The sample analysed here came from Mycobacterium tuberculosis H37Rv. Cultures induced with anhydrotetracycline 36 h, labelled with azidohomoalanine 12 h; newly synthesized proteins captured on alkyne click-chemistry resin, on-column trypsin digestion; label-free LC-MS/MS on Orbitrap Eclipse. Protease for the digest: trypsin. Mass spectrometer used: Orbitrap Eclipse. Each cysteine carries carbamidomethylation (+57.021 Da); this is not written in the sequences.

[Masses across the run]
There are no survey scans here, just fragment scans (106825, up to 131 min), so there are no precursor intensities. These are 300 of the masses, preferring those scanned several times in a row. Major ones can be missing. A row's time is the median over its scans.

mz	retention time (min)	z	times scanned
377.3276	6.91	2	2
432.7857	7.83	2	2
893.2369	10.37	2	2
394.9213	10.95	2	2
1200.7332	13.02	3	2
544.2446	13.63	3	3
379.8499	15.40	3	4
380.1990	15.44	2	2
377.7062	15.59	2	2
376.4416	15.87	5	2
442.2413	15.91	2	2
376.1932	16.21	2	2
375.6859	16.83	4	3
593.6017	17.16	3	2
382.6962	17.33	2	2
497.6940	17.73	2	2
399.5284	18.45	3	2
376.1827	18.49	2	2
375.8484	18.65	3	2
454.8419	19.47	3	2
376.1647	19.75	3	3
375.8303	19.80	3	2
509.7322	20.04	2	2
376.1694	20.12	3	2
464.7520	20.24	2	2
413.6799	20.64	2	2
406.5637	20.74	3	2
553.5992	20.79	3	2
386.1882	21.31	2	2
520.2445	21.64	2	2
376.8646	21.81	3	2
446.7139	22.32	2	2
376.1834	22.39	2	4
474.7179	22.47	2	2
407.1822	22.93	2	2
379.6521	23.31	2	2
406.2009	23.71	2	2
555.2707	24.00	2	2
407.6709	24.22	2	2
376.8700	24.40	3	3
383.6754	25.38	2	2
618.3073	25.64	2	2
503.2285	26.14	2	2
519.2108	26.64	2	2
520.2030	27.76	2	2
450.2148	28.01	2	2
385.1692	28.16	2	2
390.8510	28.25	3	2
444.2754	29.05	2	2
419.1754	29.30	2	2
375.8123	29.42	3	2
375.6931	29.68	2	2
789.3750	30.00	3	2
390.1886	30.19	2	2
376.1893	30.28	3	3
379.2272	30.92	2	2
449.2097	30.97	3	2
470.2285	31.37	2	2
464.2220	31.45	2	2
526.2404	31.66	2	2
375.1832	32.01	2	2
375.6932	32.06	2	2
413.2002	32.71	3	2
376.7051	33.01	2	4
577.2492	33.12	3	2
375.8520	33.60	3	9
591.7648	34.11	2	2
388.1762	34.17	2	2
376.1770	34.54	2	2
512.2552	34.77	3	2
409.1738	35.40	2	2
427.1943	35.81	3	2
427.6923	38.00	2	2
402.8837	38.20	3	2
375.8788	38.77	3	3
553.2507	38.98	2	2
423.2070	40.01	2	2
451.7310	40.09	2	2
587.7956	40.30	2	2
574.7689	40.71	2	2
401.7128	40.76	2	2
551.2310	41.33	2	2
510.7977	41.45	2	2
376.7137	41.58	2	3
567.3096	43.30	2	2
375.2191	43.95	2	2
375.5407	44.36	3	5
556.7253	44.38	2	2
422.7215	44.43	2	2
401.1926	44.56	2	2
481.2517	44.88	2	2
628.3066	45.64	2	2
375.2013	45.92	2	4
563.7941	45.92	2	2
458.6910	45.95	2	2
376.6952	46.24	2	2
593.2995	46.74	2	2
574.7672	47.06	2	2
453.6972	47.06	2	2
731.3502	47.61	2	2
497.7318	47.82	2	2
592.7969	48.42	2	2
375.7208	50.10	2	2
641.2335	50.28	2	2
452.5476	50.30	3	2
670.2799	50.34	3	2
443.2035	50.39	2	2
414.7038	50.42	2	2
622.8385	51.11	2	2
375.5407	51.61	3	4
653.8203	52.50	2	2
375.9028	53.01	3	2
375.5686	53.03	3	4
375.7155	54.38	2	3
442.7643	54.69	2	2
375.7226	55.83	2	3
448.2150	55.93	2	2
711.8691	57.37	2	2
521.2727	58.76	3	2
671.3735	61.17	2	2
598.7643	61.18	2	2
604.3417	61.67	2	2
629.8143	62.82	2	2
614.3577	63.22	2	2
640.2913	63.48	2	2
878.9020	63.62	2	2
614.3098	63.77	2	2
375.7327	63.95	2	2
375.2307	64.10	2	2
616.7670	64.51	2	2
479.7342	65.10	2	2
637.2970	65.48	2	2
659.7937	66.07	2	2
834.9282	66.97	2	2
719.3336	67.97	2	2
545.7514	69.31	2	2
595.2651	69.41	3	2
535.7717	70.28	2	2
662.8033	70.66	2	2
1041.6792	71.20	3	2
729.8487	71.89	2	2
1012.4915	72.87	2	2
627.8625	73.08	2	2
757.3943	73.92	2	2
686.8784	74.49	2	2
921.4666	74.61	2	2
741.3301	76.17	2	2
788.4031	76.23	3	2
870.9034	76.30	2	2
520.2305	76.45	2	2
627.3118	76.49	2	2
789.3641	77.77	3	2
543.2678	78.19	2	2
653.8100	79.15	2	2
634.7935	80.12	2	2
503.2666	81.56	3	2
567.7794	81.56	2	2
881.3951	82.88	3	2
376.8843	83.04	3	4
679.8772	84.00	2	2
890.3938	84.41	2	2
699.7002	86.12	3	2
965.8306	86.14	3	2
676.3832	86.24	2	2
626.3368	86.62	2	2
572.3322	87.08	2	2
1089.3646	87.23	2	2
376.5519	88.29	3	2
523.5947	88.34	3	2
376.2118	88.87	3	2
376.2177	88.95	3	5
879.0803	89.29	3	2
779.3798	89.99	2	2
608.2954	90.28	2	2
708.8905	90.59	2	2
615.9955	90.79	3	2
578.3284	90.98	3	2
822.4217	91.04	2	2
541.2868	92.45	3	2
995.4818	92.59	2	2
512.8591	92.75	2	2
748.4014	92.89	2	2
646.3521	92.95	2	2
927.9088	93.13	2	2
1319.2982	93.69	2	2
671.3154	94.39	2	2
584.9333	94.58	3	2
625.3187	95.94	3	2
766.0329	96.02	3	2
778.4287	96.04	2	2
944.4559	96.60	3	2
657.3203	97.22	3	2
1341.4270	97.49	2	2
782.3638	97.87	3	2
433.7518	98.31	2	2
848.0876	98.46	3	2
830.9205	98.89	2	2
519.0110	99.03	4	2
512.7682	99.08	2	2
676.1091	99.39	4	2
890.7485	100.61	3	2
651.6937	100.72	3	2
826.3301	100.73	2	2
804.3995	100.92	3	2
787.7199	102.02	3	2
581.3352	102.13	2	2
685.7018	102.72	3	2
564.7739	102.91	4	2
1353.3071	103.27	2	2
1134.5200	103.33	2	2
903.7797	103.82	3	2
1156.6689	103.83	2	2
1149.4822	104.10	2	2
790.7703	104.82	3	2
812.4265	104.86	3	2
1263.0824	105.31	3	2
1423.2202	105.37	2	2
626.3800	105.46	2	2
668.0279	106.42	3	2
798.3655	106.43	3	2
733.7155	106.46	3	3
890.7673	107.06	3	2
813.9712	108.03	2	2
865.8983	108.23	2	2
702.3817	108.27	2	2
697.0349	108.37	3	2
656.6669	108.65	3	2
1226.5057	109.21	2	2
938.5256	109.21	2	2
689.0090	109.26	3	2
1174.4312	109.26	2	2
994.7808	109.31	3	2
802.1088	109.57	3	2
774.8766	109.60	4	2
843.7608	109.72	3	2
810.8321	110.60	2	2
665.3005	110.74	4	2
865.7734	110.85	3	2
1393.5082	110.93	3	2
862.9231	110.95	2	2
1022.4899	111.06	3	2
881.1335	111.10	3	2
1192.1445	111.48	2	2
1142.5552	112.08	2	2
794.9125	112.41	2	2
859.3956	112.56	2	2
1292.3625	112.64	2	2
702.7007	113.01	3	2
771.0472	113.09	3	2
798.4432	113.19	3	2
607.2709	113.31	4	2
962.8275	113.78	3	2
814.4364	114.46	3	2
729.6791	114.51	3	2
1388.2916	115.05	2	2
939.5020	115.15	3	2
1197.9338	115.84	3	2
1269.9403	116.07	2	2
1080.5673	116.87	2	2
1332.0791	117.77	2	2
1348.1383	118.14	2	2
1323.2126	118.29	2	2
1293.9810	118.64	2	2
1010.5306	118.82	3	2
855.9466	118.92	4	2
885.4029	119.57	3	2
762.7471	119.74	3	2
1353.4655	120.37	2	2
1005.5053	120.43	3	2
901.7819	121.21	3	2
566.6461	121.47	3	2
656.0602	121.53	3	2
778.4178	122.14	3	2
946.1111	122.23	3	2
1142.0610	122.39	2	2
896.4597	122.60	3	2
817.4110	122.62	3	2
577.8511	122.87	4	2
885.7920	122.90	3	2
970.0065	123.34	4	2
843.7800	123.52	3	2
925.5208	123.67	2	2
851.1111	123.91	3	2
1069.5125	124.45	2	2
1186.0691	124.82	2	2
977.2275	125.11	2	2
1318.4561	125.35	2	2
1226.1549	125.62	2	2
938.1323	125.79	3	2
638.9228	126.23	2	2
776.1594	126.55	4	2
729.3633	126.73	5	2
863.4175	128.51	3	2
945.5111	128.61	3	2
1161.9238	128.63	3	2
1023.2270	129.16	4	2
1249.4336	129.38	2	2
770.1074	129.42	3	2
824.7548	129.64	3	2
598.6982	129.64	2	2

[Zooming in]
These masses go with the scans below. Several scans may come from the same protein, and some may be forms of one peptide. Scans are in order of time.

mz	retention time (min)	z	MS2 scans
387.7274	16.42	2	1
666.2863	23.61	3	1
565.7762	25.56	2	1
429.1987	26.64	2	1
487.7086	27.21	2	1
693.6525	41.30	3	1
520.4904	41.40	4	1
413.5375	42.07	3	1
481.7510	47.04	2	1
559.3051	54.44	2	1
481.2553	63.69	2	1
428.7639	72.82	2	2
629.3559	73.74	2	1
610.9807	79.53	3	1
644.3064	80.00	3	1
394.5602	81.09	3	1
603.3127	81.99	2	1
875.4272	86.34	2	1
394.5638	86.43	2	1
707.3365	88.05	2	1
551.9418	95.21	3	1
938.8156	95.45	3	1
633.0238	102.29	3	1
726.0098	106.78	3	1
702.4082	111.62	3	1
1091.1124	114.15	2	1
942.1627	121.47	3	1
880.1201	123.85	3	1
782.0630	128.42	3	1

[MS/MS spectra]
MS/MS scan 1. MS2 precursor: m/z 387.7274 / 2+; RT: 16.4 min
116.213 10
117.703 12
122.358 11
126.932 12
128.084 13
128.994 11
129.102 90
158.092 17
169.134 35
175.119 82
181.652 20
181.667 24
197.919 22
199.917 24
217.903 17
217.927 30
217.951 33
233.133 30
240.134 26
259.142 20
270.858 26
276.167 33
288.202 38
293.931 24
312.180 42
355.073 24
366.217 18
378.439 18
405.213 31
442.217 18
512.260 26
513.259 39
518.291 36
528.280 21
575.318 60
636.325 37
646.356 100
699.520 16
Fragment ions: 158.092 y1-NH3; 175.119 y1; 240.134 b3-NH3; 288.202 y2; 518.291 y4; 575.318 y5; 646.356 y6
Top candidate: KAGTEIR
Chance of being right: 98%
From: Probable fatty acid synthase Fas (Fatty acid synthetase) (fas, P95029)

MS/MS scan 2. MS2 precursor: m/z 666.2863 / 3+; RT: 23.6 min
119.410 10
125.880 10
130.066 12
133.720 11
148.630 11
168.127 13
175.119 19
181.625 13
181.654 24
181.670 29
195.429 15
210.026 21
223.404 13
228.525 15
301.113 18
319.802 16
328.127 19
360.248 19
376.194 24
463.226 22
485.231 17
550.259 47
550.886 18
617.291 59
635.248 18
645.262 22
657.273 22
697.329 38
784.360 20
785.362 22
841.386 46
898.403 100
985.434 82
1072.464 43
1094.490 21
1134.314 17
Fragment ions: nothing assigned
Top candidate: no confident match

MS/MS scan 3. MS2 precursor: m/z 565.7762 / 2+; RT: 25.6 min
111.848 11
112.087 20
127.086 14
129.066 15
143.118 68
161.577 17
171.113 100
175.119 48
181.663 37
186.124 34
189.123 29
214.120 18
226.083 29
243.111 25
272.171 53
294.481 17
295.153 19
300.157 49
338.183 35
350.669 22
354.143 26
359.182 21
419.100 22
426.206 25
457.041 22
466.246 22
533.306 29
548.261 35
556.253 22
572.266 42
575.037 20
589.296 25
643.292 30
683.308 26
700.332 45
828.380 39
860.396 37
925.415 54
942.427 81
Fragment ions: 143.118 a2; 171.113 b2; 186.124 int NV-CO; 189.123 y2; 214.120 int NV; 243.111 int QN; 300.157 b3; 426.206 b5-H2O; 572.266 b6; 683.308 b7-NH3; 700.332 b7; 828.380 b8; 925.415 b9-NH3; 942.427 b9
Top candidate: VAESGQQQNVA
Chance of being right: 99%
From: Acyltransferase PapA3 (papA3, P9WIK5)

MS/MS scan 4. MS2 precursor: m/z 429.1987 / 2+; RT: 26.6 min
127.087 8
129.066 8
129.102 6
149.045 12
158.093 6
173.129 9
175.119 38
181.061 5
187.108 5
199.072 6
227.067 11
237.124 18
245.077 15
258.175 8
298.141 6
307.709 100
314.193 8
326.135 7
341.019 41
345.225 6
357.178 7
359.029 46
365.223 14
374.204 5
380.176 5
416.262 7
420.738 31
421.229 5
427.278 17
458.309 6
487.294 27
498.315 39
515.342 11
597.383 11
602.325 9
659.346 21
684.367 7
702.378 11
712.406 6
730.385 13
Fragment ions: nothing assigned
Top candidate: none found
Some peaks fit a peptide that may have been co-isolated: GAAGDAAIGR, charge 2, m/z 429.73; its peaks: 129.066 b2; 175.119 y1; 345.225 y3; 416.262 y4; 602.325 y6; 659.346 y7; 730.385 y8

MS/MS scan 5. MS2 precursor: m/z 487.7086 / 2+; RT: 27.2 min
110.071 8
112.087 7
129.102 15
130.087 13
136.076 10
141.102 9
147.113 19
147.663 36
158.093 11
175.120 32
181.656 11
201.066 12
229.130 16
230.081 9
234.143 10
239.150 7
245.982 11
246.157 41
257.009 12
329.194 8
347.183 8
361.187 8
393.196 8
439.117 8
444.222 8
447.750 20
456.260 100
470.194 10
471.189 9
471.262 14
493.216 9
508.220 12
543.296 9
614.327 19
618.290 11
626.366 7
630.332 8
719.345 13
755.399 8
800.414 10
Fragment ions: nothing assigned
Top candidate: not identified

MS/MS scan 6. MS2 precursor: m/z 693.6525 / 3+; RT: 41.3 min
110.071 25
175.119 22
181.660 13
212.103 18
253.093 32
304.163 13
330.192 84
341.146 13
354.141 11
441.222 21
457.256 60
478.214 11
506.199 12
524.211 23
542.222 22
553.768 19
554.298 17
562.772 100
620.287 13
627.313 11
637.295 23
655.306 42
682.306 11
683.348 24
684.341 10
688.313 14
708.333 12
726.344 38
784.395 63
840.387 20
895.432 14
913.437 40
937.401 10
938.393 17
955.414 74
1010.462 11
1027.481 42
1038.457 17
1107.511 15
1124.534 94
Fragment ions: 110.071 immonium H; 175.119 y1; 212.103 int PN; 253.093 b2; 304.163 y2; 341.146 int PNE; 354.141 b3; 441.222 y3; 478.214 b9^2+; 524.211 b5-H2O; 542.222 b5; 553.768 y9-H2O^2+; 562.772 y9^2+; 620.287 y10^2+; 627.313 a6; 637.295 b6-H2O; 655.306 b6; 683.348 y5; 708.333 b7-H2O; 726.344 b7; 784.395 y6; 840.387 b8; 895.432 y7-H2O; 913.437 y7; 937.401 b9-H2O; 938.393 b9-NH3; 955.414 b9; 1010.462 y8-NH3; 1027.481 y8; 1107.511 y9-NH3; 1124.534 y9
Top candidate: HDTSTLANDPNETELHER
Chance of being right: 99%
From: Probable fatty acid synthase Fas (Fatty acid synthetase) (fas, P95029)

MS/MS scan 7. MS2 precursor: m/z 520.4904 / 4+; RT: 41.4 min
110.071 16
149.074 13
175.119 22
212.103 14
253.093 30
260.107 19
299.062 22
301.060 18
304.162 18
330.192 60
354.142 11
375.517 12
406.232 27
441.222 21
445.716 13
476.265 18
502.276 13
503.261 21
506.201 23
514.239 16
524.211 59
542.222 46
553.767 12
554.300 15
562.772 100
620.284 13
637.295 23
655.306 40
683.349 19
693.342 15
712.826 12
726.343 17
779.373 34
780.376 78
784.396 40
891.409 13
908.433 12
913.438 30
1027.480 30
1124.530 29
Same neutral mass as scan 6, in a different charge state and at about the same time. The peaks in common include scan 6's y3, y5, y6, y7, y8, y9, y9^2+ and y10^2+.
Fragment ions: 110.071 immonium H; 175.119 y1; 212.103 int PN; 253.093 b2; 304.162 y2; 354.142 b3; 375.517 y9^3+; 441.222 y3; 514.239 y8^2+; 524.211 b5-H2O; 542.222 b5; 553.767 y9-H2O^2+; 554.300 y4; 562.772 y9^2+; 620.284 y10^2+; 637.295 b6-H2O; 655.306 b6; 683.349 y5; 712.826 y12^2+; 726.343 b7; 784.396 y6; 913.438 y7; 1027.480 y8; 1124.530 y9
Top candidate: HDTSTLANDPNETELHER
Chance of being right: 99%
From: Probable fatty acid synthase Fas (Fatty acid synthetase) (fas, P95029)

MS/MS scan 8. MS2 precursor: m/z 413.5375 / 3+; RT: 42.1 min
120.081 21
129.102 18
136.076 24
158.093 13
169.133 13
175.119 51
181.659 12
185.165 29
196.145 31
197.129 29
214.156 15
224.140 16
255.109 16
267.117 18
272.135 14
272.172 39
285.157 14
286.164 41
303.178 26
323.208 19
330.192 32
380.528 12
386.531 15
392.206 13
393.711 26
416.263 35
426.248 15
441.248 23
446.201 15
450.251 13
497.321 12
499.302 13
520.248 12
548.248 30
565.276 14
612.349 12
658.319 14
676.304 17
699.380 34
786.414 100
Fragment ions: 120.081 immonium F; 158.093 y1-NH3; 175.119 y1; 255.109 b2-NH3; 272.135 b2; 303.178 y2; 392.206 prec-CH4SO^3+; 416.263 y3; 499.302 y4-CH4SO; 520.248 a4; 548.248 b4; 676.304 b5
Top candidate: DRFEQM[Oxidation]LQR
Chance of being right: 99%
From: Probable fatty acid synthase Fas (Fatty acid synthetase) (fas, P95029)
Probably co-isolated: QIVISSDRPPK, charge 3, m/z 413.91; its peaks: 497.321 y4; 612.349 y5; 699.380 y6; 786.414 y7

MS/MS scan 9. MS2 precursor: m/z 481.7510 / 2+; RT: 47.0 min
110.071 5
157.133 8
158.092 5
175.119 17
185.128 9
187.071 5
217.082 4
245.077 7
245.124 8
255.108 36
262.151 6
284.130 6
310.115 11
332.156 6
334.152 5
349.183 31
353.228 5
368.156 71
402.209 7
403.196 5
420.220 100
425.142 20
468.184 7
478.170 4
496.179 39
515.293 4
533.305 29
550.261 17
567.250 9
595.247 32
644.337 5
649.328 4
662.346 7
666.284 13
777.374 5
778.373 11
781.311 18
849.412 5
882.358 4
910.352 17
Fragment ions: 157.133 a2; 158.092 y1-NH3; 175.119 y1; 185.128 b2; 550.261 y4; 649.328 y5; 778.373 y6; 849.412 y7
Top candidate: LAEVPYDR
Chance of being right: 90%
From: Acyltransferase PapA3 (papA3, P9WIK5)
Probably co-isolated: DGHDAVADEIASSR, charge 3, m/z 481.56; its peaks: 262.151 y2; 310.115 b3; 349.183 y3; 420.220 y4; 425.142 b4; 496.179 b5; 533.305 y5; 595.247 b6; 662.346 y6; 666.284 b7; 777.374 y7; 781.311 b8; 910.352 b9

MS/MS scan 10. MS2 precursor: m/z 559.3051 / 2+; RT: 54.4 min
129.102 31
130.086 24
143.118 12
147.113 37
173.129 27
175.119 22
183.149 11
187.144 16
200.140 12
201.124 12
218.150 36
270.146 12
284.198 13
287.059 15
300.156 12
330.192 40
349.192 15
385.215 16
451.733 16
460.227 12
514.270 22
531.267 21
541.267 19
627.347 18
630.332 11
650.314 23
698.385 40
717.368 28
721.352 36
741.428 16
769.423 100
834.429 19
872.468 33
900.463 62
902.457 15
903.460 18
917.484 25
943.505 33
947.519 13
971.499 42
Fragment ions: 129.102 y1-H2O; 130.086 y1-NH3; 147.113 y1; 200.140 y2-H2O; 201.124 y2-NH3; 218.150 y2; 349.192 y3; 385.215 b7^2+; 627.347 b5; 698.385 b6; 741.428 a7; 769.423 b7; 872.468 a8; 900.463 b8; 943.505 a9; 971.499 b9
Top candidate: RDEIIAAMAK
Chance of being right: 99%
From: Probable fatty acid synthase Fas (Fatty acid synthetase) (fas, P95029)

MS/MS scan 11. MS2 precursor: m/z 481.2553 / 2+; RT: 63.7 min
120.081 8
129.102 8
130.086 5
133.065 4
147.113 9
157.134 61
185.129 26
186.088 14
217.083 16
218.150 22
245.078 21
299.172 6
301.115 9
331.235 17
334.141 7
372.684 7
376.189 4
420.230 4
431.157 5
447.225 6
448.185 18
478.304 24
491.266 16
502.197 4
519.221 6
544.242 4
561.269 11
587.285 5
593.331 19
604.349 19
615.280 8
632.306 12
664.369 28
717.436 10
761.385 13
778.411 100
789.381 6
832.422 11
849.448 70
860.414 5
Fragment ions: 129.102 y1-H2O; 130.086 y1-NH3; 147.113 y1; 217.083 a2; 218.150 y2; 245.078 b2; 420.230 y4; 491.266 y5; 604.349 y6; 717.436 y7
Top candidate: DEIIAAMAK
Chance of being right: 99%
From: Probable fatty acid synthase Fas (Fatty acid synthetase) (fas, P95029)
Probably co-isolated: LANADFLAK, charge 2, m/z 481.77; its peaks: 185.129 b2; 299.172 b3; 331.235 y3; 478.304 y4; 593.331 y5; 632.306 b6; 664.369 y6; 778.411 y7; 849.448 y8

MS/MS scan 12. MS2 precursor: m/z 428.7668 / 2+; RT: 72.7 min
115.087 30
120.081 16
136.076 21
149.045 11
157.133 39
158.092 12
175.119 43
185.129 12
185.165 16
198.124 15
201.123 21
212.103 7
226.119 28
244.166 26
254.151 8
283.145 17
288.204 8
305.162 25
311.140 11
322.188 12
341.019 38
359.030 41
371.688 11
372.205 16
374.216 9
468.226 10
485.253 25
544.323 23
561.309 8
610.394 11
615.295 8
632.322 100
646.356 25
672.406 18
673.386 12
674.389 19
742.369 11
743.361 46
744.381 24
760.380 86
Fragment ions: 157.133 a2; 158.092 y1-NH3; 175.119 y1; 185.129 b2; 288.204 y2; 672.406 y6
Top candidate: ALAALELR
Chance of being right: 35%
Other candidates: IAAAIIER [25%]
Another sequence also explains some of the peaks.
From: Possible conserved transmembrane protein (Rv0779c, P71833), if the peptide is right

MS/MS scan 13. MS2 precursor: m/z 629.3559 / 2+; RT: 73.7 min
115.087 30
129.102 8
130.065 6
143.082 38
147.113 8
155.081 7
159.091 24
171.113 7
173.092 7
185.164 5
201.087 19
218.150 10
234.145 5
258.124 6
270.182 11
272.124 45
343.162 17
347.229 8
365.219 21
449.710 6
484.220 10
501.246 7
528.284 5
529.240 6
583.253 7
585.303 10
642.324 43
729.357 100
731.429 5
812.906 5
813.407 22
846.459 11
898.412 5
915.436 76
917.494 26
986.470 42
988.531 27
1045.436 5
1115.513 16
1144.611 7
Fragment ions: 129.102 y1-H2O; 147.113 y1; 171.113 b2; 234.145 y2; 270.182 b3; 347.229 y3; 731.429 y7; 846.459 y8; 917.494 y9; 988.531 y10; 1144.611 y12
Top candidate: LGVAADDVAVISK
Chance of being right: 99%
From: Probable fatty acid synthase Fas (Fatty acid synthetase) (fas, P95029)
Probably co-isolated: AAEAWSGGYFAK, charge 2, m/z 629.30; its peaks: 143.082 b2; 218.150 y2; 272.124 b3; 343.162 b4; 365.219 y3; 528.284 y4; 529.240 b5; 585.303 y5; 642.324 y6; 729.357 y7; 915.436 y8; 986.470 y9; 1115.513 y10

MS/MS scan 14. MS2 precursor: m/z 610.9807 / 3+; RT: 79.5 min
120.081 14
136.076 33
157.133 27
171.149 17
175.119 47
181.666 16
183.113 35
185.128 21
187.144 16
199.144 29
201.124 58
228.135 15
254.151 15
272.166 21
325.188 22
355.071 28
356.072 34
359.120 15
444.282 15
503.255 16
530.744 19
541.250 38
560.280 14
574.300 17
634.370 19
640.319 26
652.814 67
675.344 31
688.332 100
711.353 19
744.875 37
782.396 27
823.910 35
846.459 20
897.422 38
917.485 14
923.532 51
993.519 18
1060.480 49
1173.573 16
Fragment ions: 136.076 immonium Y; 157.133 a2; 175.119 y1; 185.128 b2; 254.151 b3-H2O; 325.188 b4-H2O; 652.814 y12^2+; 688.332 y13^2+; 711.353 y6-NH3; 744.875 y14^2+; 823.910 y16^2+
Top candidate: LASAIAGGAPMYQRPGDR
Chance of being right: 90%
From: Probable fatty acid synthase Fas (Fatty acid synthetase) (fas, P95029)
Probably co-isolated: EVADGDALYDAAVGHGDR, charge 3, m/z 610.95; its peaks: 541.250 y5; 640.319 y6; 782.396 y8; 897.422 y9; 1060.480 y10; 1173.573 y11

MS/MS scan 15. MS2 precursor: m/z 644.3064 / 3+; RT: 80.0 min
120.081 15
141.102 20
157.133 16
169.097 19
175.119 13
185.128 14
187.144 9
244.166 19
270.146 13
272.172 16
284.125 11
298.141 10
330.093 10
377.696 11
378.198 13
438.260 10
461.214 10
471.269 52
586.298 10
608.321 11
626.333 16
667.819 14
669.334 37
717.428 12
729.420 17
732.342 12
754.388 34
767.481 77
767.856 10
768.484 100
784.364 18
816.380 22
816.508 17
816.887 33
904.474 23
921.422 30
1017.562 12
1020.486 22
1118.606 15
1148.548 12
Fragment ions: 157.133 a2; 175.119 y1; 185.128 b2; 272.172 y2; 284.125 int ADP; 298.141 y5-NH3^2+; 461.214 y8^2+; 667.819 y11^2+; 669.334 y6; 732.342 y12^2+; 767.856 y13^2+; 784.364 y7; 816.380 y14^2+; 816.887 y14^2+ iso1; 921.422 y8; 1020.486 y9; 1148.548 y10
Top candidate: IADPAEWQVHDGPENPR
Chance of being right: 99%
From: Probable fatty acid synthase Fas (Fatty acid synthetase) (fas, P95029)

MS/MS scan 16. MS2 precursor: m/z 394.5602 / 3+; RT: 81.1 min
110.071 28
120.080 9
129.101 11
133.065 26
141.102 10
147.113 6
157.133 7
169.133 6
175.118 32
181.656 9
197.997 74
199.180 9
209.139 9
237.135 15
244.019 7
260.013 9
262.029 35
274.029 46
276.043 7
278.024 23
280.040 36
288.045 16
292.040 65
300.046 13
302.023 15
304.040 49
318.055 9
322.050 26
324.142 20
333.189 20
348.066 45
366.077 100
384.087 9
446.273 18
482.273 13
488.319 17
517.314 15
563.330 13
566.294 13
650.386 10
Fragment ions: 110.071 immonium H; 175.118 y1; 209.139 a2; 237.135 b2; 333.189 y3; 446.273 y4; 517.314 y5; 566.294 b5
Top candidate: HVTVEVALGTR
Chance of being right: 99%
From: Probable fatty acid synthase Fas (Fatty acid synthetase) (fas, P95029)

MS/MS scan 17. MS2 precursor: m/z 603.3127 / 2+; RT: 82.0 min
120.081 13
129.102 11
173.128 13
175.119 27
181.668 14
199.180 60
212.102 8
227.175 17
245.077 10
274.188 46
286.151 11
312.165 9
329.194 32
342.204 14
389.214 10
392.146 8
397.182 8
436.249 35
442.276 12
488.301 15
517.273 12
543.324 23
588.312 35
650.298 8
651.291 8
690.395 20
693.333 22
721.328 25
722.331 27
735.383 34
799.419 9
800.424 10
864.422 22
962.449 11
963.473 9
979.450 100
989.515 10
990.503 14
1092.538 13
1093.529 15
Fragment ions: 120.081 immonium F; 175.119 y1; 199.180 a2; 227.175 b2; 245.077 int DE; 274.188 y2; 342.204 b3; 389.214 y3; 392.146 int DEF; 517.273 y4; 588.312 y5; 735.383 y6; 864.422 y7; 979.450 y8; 1092.538 y9
Top candidate: LLDEFAQDVR
Chance of being right: 99%
From: Probable fatty acid synthase Fas (Fatty acid synthetase) (fas, P95029)
Probably co-isolated: DRNYTAPGGGQFTLPGR, charge 3, m/z 602.97; its peaks: 329.194 y3; 442.276 y4; 543.324 y5; 690.395 y6; 721.328 b6; 989.515 y10

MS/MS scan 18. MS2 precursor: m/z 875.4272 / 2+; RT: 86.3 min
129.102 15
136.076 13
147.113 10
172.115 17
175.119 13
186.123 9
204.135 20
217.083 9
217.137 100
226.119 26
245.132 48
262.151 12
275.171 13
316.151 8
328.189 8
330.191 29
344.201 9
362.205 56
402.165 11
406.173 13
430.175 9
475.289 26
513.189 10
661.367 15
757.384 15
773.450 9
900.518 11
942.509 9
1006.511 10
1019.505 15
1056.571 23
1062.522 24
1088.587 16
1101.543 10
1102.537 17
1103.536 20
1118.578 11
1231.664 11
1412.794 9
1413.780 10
Fragment ions: 129.102 y1-H2O; 147.113 y1; 186.123 y2-H2O; 204.135 y2; 217.083 int DT; 217.137 a2; 245.132 b2; 275.171 y3; 316.151 int VDT; 328.189 int LVD; 344.201 b3; 362.205 y4; 402.165 int DTQG; 430.175 int DQW; 475.289 y5; 661.367 y6; 1062.522 y10
Top candidate: MLVDTQGTDQWISAGK
Chance of being right: 99%
From: Probable fatty acid synthase Fas (Fatty acid synthetase) (fas, P95029)

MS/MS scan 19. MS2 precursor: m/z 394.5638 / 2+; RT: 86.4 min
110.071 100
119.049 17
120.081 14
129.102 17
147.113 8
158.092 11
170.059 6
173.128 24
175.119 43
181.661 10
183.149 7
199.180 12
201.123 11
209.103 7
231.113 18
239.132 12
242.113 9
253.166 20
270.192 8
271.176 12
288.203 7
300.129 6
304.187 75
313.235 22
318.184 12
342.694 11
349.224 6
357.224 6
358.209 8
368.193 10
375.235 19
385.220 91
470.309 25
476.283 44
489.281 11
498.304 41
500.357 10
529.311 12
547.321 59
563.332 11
Fragment ions: nothing assigned
Top candidate: unknown

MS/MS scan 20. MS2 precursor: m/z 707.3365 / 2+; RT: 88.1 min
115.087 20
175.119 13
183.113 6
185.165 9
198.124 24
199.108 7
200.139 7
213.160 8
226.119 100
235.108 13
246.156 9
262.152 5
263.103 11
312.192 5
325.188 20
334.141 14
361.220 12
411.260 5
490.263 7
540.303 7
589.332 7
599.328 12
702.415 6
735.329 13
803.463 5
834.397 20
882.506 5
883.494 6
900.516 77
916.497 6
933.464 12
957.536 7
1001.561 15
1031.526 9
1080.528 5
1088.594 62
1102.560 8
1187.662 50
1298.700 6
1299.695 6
Fragment ions: 175.119 y1; 235.108 a2; 246.156 y2; 263.103 b2; 334.141 b3; 735.329 y7; 834.397 y8; 933.464 y9; 1080.528 y10
Top candidate: DFAFVVSSEADAR
Chance of being right: 99%
From: Probable fatty acid synthase Fas (Fatty acid synthetase) (fas, P95029)

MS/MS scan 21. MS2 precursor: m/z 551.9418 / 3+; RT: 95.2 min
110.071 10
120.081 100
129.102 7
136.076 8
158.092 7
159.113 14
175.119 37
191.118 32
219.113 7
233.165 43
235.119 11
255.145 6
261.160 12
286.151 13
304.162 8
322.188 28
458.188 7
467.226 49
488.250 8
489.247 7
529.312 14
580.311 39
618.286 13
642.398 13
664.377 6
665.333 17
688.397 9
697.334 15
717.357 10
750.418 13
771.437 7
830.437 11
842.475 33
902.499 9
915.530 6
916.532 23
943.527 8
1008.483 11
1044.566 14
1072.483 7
Fragment ions: 120.081 immonium F; 158.092 y1-NH3; 175.119 y1; 219.113 y3^2+; 233.165 a2; 261.160 b2; 322.188 y2; 665.333 y5; 697.334 y12^2+
Top candidate: FLGM[Oxidation]VRPGDEVDFR
Chance of being right: 90%
From: Probable fatty acid synthase Fas (Fatty acid synthetase) (fas, P95029)
Probably co-isolated: FIDPHTILVEDQAR, charge 3, m/z 551.96; its peaks: 489.247 y4; 618.286 y5; 717.357 y6; 830.437 y7; 943.527 y8; 1044.566 y9

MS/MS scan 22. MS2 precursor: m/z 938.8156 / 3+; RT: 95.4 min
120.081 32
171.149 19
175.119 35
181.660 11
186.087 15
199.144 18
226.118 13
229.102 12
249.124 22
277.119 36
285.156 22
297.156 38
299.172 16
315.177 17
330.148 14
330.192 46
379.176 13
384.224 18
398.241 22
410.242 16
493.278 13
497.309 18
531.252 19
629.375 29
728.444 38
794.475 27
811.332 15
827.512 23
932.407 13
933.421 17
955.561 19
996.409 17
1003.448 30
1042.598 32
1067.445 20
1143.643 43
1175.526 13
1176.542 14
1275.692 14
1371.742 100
Fragment ions: 171.149 a2; 175.119 y1; 199.144 b2; 285.156 int VGQ; 297.156 int PAQ; 299.172 int GQL; 315.177 y3-CH4SO; 379.176 y3; 384.224 b4; 398.241 int VGQL; 410.242 int PAQL; 497.309 b5; 531.252 y5-CH4SO; 794.475 b8; 811.332 y7; 932.407 y9-CH4SO; 996.409 y9; 1003.448 y10-CH4SO; 1067.445 y10; 1175.526 y12-CH4SO
Top candidate: VVGQLPTVPAQLTVTATAANATDTDM[Oxidation]GR
Chance of being right: 90%
From: Probable fatty acid synthase Fas (Fatty acid synthetase) (fas, P95029)
Probably co-isolated: FEAGTPMTSQVVGLAAAAR, charge 2, m/z 938.98; its peaks: 277.119 b2; 629.375 y7; 728.444 y8; 827.512 y9; 1042.598 y11; 1143.643 y12; 1371.742 y14

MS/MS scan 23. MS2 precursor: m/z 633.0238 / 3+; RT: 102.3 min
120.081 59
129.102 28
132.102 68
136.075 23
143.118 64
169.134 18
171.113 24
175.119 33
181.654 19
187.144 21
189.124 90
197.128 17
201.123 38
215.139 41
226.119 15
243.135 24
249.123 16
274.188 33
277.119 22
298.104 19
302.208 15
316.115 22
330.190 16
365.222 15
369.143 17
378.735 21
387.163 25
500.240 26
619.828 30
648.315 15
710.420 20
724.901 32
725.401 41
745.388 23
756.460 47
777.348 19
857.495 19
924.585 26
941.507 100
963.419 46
Fragment ions: 120.081 immonium F; 175.119 y1; 187.144 a2; 197.128 b2-H2O; 215.139 b2; 274.188 y2; 710.420 b7; 745.388 y6; 857.495 b8; 941.507 y8
Top candidate: TLGKPVNFVPVIDQDVR
Chance of being right: 90%
From: Probable fatty acid synthase Fas (Fatty acid synthetase) (fas, P95029)

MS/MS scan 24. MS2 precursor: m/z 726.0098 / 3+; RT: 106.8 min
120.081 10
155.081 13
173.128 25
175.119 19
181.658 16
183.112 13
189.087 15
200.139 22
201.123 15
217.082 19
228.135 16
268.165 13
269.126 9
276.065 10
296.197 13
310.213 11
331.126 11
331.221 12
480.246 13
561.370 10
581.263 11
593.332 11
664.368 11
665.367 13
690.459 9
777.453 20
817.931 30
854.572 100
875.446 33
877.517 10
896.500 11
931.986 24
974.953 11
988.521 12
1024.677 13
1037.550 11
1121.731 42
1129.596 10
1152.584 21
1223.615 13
Fragment ions: 120.081 immonium F; 173.128 a2; 175.119 y1; 183.112 b2-H2O; 201.123 b2; 1129.596 y10
Top candidate: SLDCVDDELAGSAHFVWVR
Chance of being right: 60%
From: Probable fatty acid synthase Fas (Fatty acid synthetase) (fas, P95029), if the peptide is right
Probably co-isolated: SENPGLPVLLLTAK, charge 2, m/z 726.43; its peaks: 217.082 b2; 331.126 b3; 854.572 y8; 1024.677 y10; 1121.731 y11

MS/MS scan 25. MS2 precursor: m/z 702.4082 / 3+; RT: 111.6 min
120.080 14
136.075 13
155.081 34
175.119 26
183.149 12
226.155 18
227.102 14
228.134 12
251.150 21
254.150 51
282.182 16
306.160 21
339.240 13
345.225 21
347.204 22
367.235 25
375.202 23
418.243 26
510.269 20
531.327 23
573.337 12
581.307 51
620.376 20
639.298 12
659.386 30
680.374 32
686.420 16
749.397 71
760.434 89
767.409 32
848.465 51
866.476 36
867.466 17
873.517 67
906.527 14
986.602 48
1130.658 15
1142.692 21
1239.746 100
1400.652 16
Fragment ions: 155.081 int PG; 175.119 y1; 251.150 b2; 254.150 int VPG; 347.204 y3; 367.235 int PGVL; 375.202 b8-H2O^2+; 418.243 y4; 510.269 b5; 531.327 y5; 581.307 b6; 620.376 y12^2+; 659.386 y6; 680.374 b7; 749.397 b8-H2O; 760.434 y7; 767.409 b8; 848.465 b9-H2O; 866.476 b9; 873.517 y8; 906.527 b19-H2O^2+; 986.602 y9; 1142.692 y11; 1239.746 y12
Top candidate: HLTSAAVSVPGVLLTQIAATR
Chance of being right: 99%
From: Probable fatty acid synthase Fas (Fatty acid synthetase) (fas, P95029)
Probably co-isolated: VQFQSGGANSPALYLLDGLR, charge 3, m/z 702.71; its peaks: 228.134 b2; 345.225 y3; 573.337 y5; 686.420 y6; 1130.658 y10

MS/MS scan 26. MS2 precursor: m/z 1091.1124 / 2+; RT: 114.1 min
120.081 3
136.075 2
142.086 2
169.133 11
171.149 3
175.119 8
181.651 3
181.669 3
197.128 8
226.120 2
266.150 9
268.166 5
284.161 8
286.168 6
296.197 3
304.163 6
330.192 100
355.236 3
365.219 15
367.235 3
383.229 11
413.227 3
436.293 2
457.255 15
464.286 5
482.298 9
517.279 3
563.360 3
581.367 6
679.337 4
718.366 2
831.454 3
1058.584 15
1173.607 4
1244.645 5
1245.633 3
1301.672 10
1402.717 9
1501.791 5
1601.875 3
Fragment ions: 171.149 a2; 175.119 y1; 266.150 int PVS-H2O; 284.161 int PVS; 296.197 b3; 304.163 y2; 355.236 int AVIA; 383.229 int VPVS; 464.286 b5-H2O; 482.298 b5; 563.360 b6-H2O; 581.367 b6; 718.366 y6; 831.454 y7; 1058.584 y10; 1173.607 y11; 1244.645 y12; 1301.672 y13; 1402.717 y14; 1501.791 y15
Top candidate: VVPVSVVVTGADGAVIATLEER
Chance of being right: 95%
From: Probable fatty acid synthase Fas (Fatty acid synthetase) (fas, P95029)

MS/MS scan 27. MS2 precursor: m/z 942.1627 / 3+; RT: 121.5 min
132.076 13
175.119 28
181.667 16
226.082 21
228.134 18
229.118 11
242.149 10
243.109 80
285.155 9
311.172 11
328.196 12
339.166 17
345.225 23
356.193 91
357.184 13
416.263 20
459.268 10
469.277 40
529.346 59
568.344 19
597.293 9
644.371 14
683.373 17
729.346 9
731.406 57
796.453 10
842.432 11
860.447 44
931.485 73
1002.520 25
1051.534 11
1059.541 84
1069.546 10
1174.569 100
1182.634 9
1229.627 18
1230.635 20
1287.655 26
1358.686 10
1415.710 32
Fragment ions: 175.119 y1; 226.082 b2-NH3; 228.134 int LN; 229.118 int DL; 242.149 int QL; 243.109 b2; 285.155 int NLG; 328.196 a3; 339.166 b3-NH3; 345.225 y3; 356.193 b3; 416.263 y4; 469.277 b4; 529.346 y5; 568.344 b5; 644.371 y6; 683.373 b6; 731.406 y7; 796.453 b7; 842.432 y8-H2O; 860.447 y8; 931.485 y9; 1002.520 y10; 1051.534 b10-H2O; 1059.541 y11; 1069.546 b10; 1174.569 y12; 1182.634 b11; 1287.655 y13; 1358.686 y14; 1415.710 y15
Top candidate: NQLLVDLGSELNLGAIDGAAESDLAGLR
Chance of being right: 99%
From: Probable fatty acid synthase Fas (Fatty acid synthetase) (fas, P95029)

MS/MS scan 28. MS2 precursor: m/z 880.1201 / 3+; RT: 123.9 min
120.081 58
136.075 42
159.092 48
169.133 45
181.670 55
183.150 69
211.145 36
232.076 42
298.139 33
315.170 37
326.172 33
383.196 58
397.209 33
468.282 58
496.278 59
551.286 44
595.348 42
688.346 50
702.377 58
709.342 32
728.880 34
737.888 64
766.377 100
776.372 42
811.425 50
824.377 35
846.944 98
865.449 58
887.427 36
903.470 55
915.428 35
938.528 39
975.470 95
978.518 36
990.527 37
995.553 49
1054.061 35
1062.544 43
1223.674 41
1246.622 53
Fragment ions: 120.081 immonium F; 136.075 immonium Y; 159.092 immonium W; 326.172 int PID; 496.278 int PIDGI; 702.377 y8-CH4SO; 709.342 y7; 728.880 y15-NH3^2+; 766.377 y8; 824.377 b7; 865.449 y9; 978.518 y10; 1246.622 y13-NH3
Top candidate: WAQAYGFPLMPIDGILVGTAAM[Oxidation]ATK
Chance of being right: 60%
From: Probable fatty acid synthase Fas (Fatty acid synthetase) (fas, P95029), if the peptide is right

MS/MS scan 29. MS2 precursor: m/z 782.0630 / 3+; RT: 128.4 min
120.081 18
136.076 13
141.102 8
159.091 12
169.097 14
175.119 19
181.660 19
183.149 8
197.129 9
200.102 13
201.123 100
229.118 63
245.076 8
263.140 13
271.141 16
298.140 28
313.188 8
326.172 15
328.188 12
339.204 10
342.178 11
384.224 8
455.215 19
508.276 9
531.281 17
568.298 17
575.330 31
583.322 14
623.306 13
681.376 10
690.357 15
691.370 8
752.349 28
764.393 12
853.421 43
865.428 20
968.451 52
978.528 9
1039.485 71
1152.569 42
Fragment ions: 136.076 immonium Y; 141.102 int PA-CO; 159.091 immonium W; 169.097 int PA; 175.119 y1; 197.129 int VP; 201.123 a2; 229.118 b2; 245.076 int DE; 298.140 int PAE; 326.172 int PLD; 328.188 b3; 455.215 int EPLD; 508.276 int PAEPL; 568.298 int PLDEI; 575.330 y4; 623.306 int PAEPLD; 690.357 y5; 853.421 y6; 968.451 y7; 1039.485 y8; 1152.569 y9
Top candidate: DLVPAEPLDEILADYDTWLR
Chance of being right: 90%
From: Probable fatty acid synthase Fas (Fatty acid synthetase) (fas, P95029)

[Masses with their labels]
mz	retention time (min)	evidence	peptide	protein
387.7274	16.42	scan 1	KAGTEIR	fas
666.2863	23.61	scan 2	unassigned	-
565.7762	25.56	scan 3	VAESGQQQNVA	papA3
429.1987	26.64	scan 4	unassigned	-
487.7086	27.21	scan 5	unassigned	-
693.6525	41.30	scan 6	HDTSTLANDPNETELHER	fas
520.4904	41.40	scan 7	HDTSTLANDPNETELHER	fas
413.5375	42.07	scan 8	DRFEQM[Oxidation]LQR	fas
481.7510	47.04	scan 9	LAEVPYDR	papA3
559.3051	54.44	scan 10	RDEIIAAMAK	fas
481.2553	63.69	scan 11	DEIIAAMAK	fas
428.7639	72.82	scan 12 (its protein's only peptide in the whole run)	ALAALELR (only a guess)	Possible conserved transmembrane protein (P71833), if the peptide is right (rests on one peptide)
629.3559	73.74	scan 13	LGVAADDVAVISK	fas
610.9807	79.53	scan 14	LASAIAGGAPMYQRPGDR	fas
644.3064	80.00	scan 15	IADPAEWQVHDGPENPR	fas
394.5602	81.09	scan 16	HVTVEVALGTR	fas
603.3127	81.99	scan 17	LLDEFAQDVR	fas
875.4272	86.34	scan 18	MLVDTQGTDQWISAGK	fas
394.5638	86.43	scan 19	unassigned	-
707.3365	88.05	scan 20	DFAFVVSSEADAR	fas
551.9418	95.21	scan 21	FLGM[Oxidation]VRPGDEVDFR	fas
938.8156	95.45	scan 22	VVGQLPTVPAQLTVTATAANATDTDM[Oxidation]GR	fas
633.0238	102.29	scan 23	TLGKPVNFVPVIDQDVR	fas
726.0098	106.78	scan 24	SLDCVDDELAGSAHFVWVR (uncertain)	fas, if the peptide is right
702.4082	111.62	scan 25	HLTSAAVSVPGVLLTQIAATR	fas
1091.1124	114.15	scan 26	VVPVSVVVTGADGAVIATLEER	fas
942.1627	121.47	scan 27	NQLLVDLGSELNLGAIDGAAESDLAGLR	fas
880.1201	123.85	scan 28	WAQAYGFPLMPIDGILVGTAAM[Oxidation]ATK (uncertain)	fas, if the peptide is right
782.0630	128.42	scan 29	DLVPAEPLDEILADYDTWLR	fas

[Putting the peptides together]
- Scans 1, 6, 7, 8, 10, 11, 13, 14, 15, 16, 17, 18, 20, 21, 22, 23, 25, 26, 27 and 29: 19 peptides of Probable fatty acid synthase Fas (Fatty acid synthetase) (fas, P95029). These scans cover residues 108-128, 211-220, 654-669, 713-722, 771-779, 838-854, 956-972, 1126-1175, 1283-1296, 1619-1638, 1812-1839, 1895-1905, 2546-2558, 2584-2590, 2859-2889 and 3021-3038 of its 3069 residues. Scans 24 and 28 may belong here too.
- Scans 3 and 9: 2 peptides of Acyltransferase PapA3 (papA3, P9WIK5). These scans cover residues 361-368 and 462-472 of its 472 residues.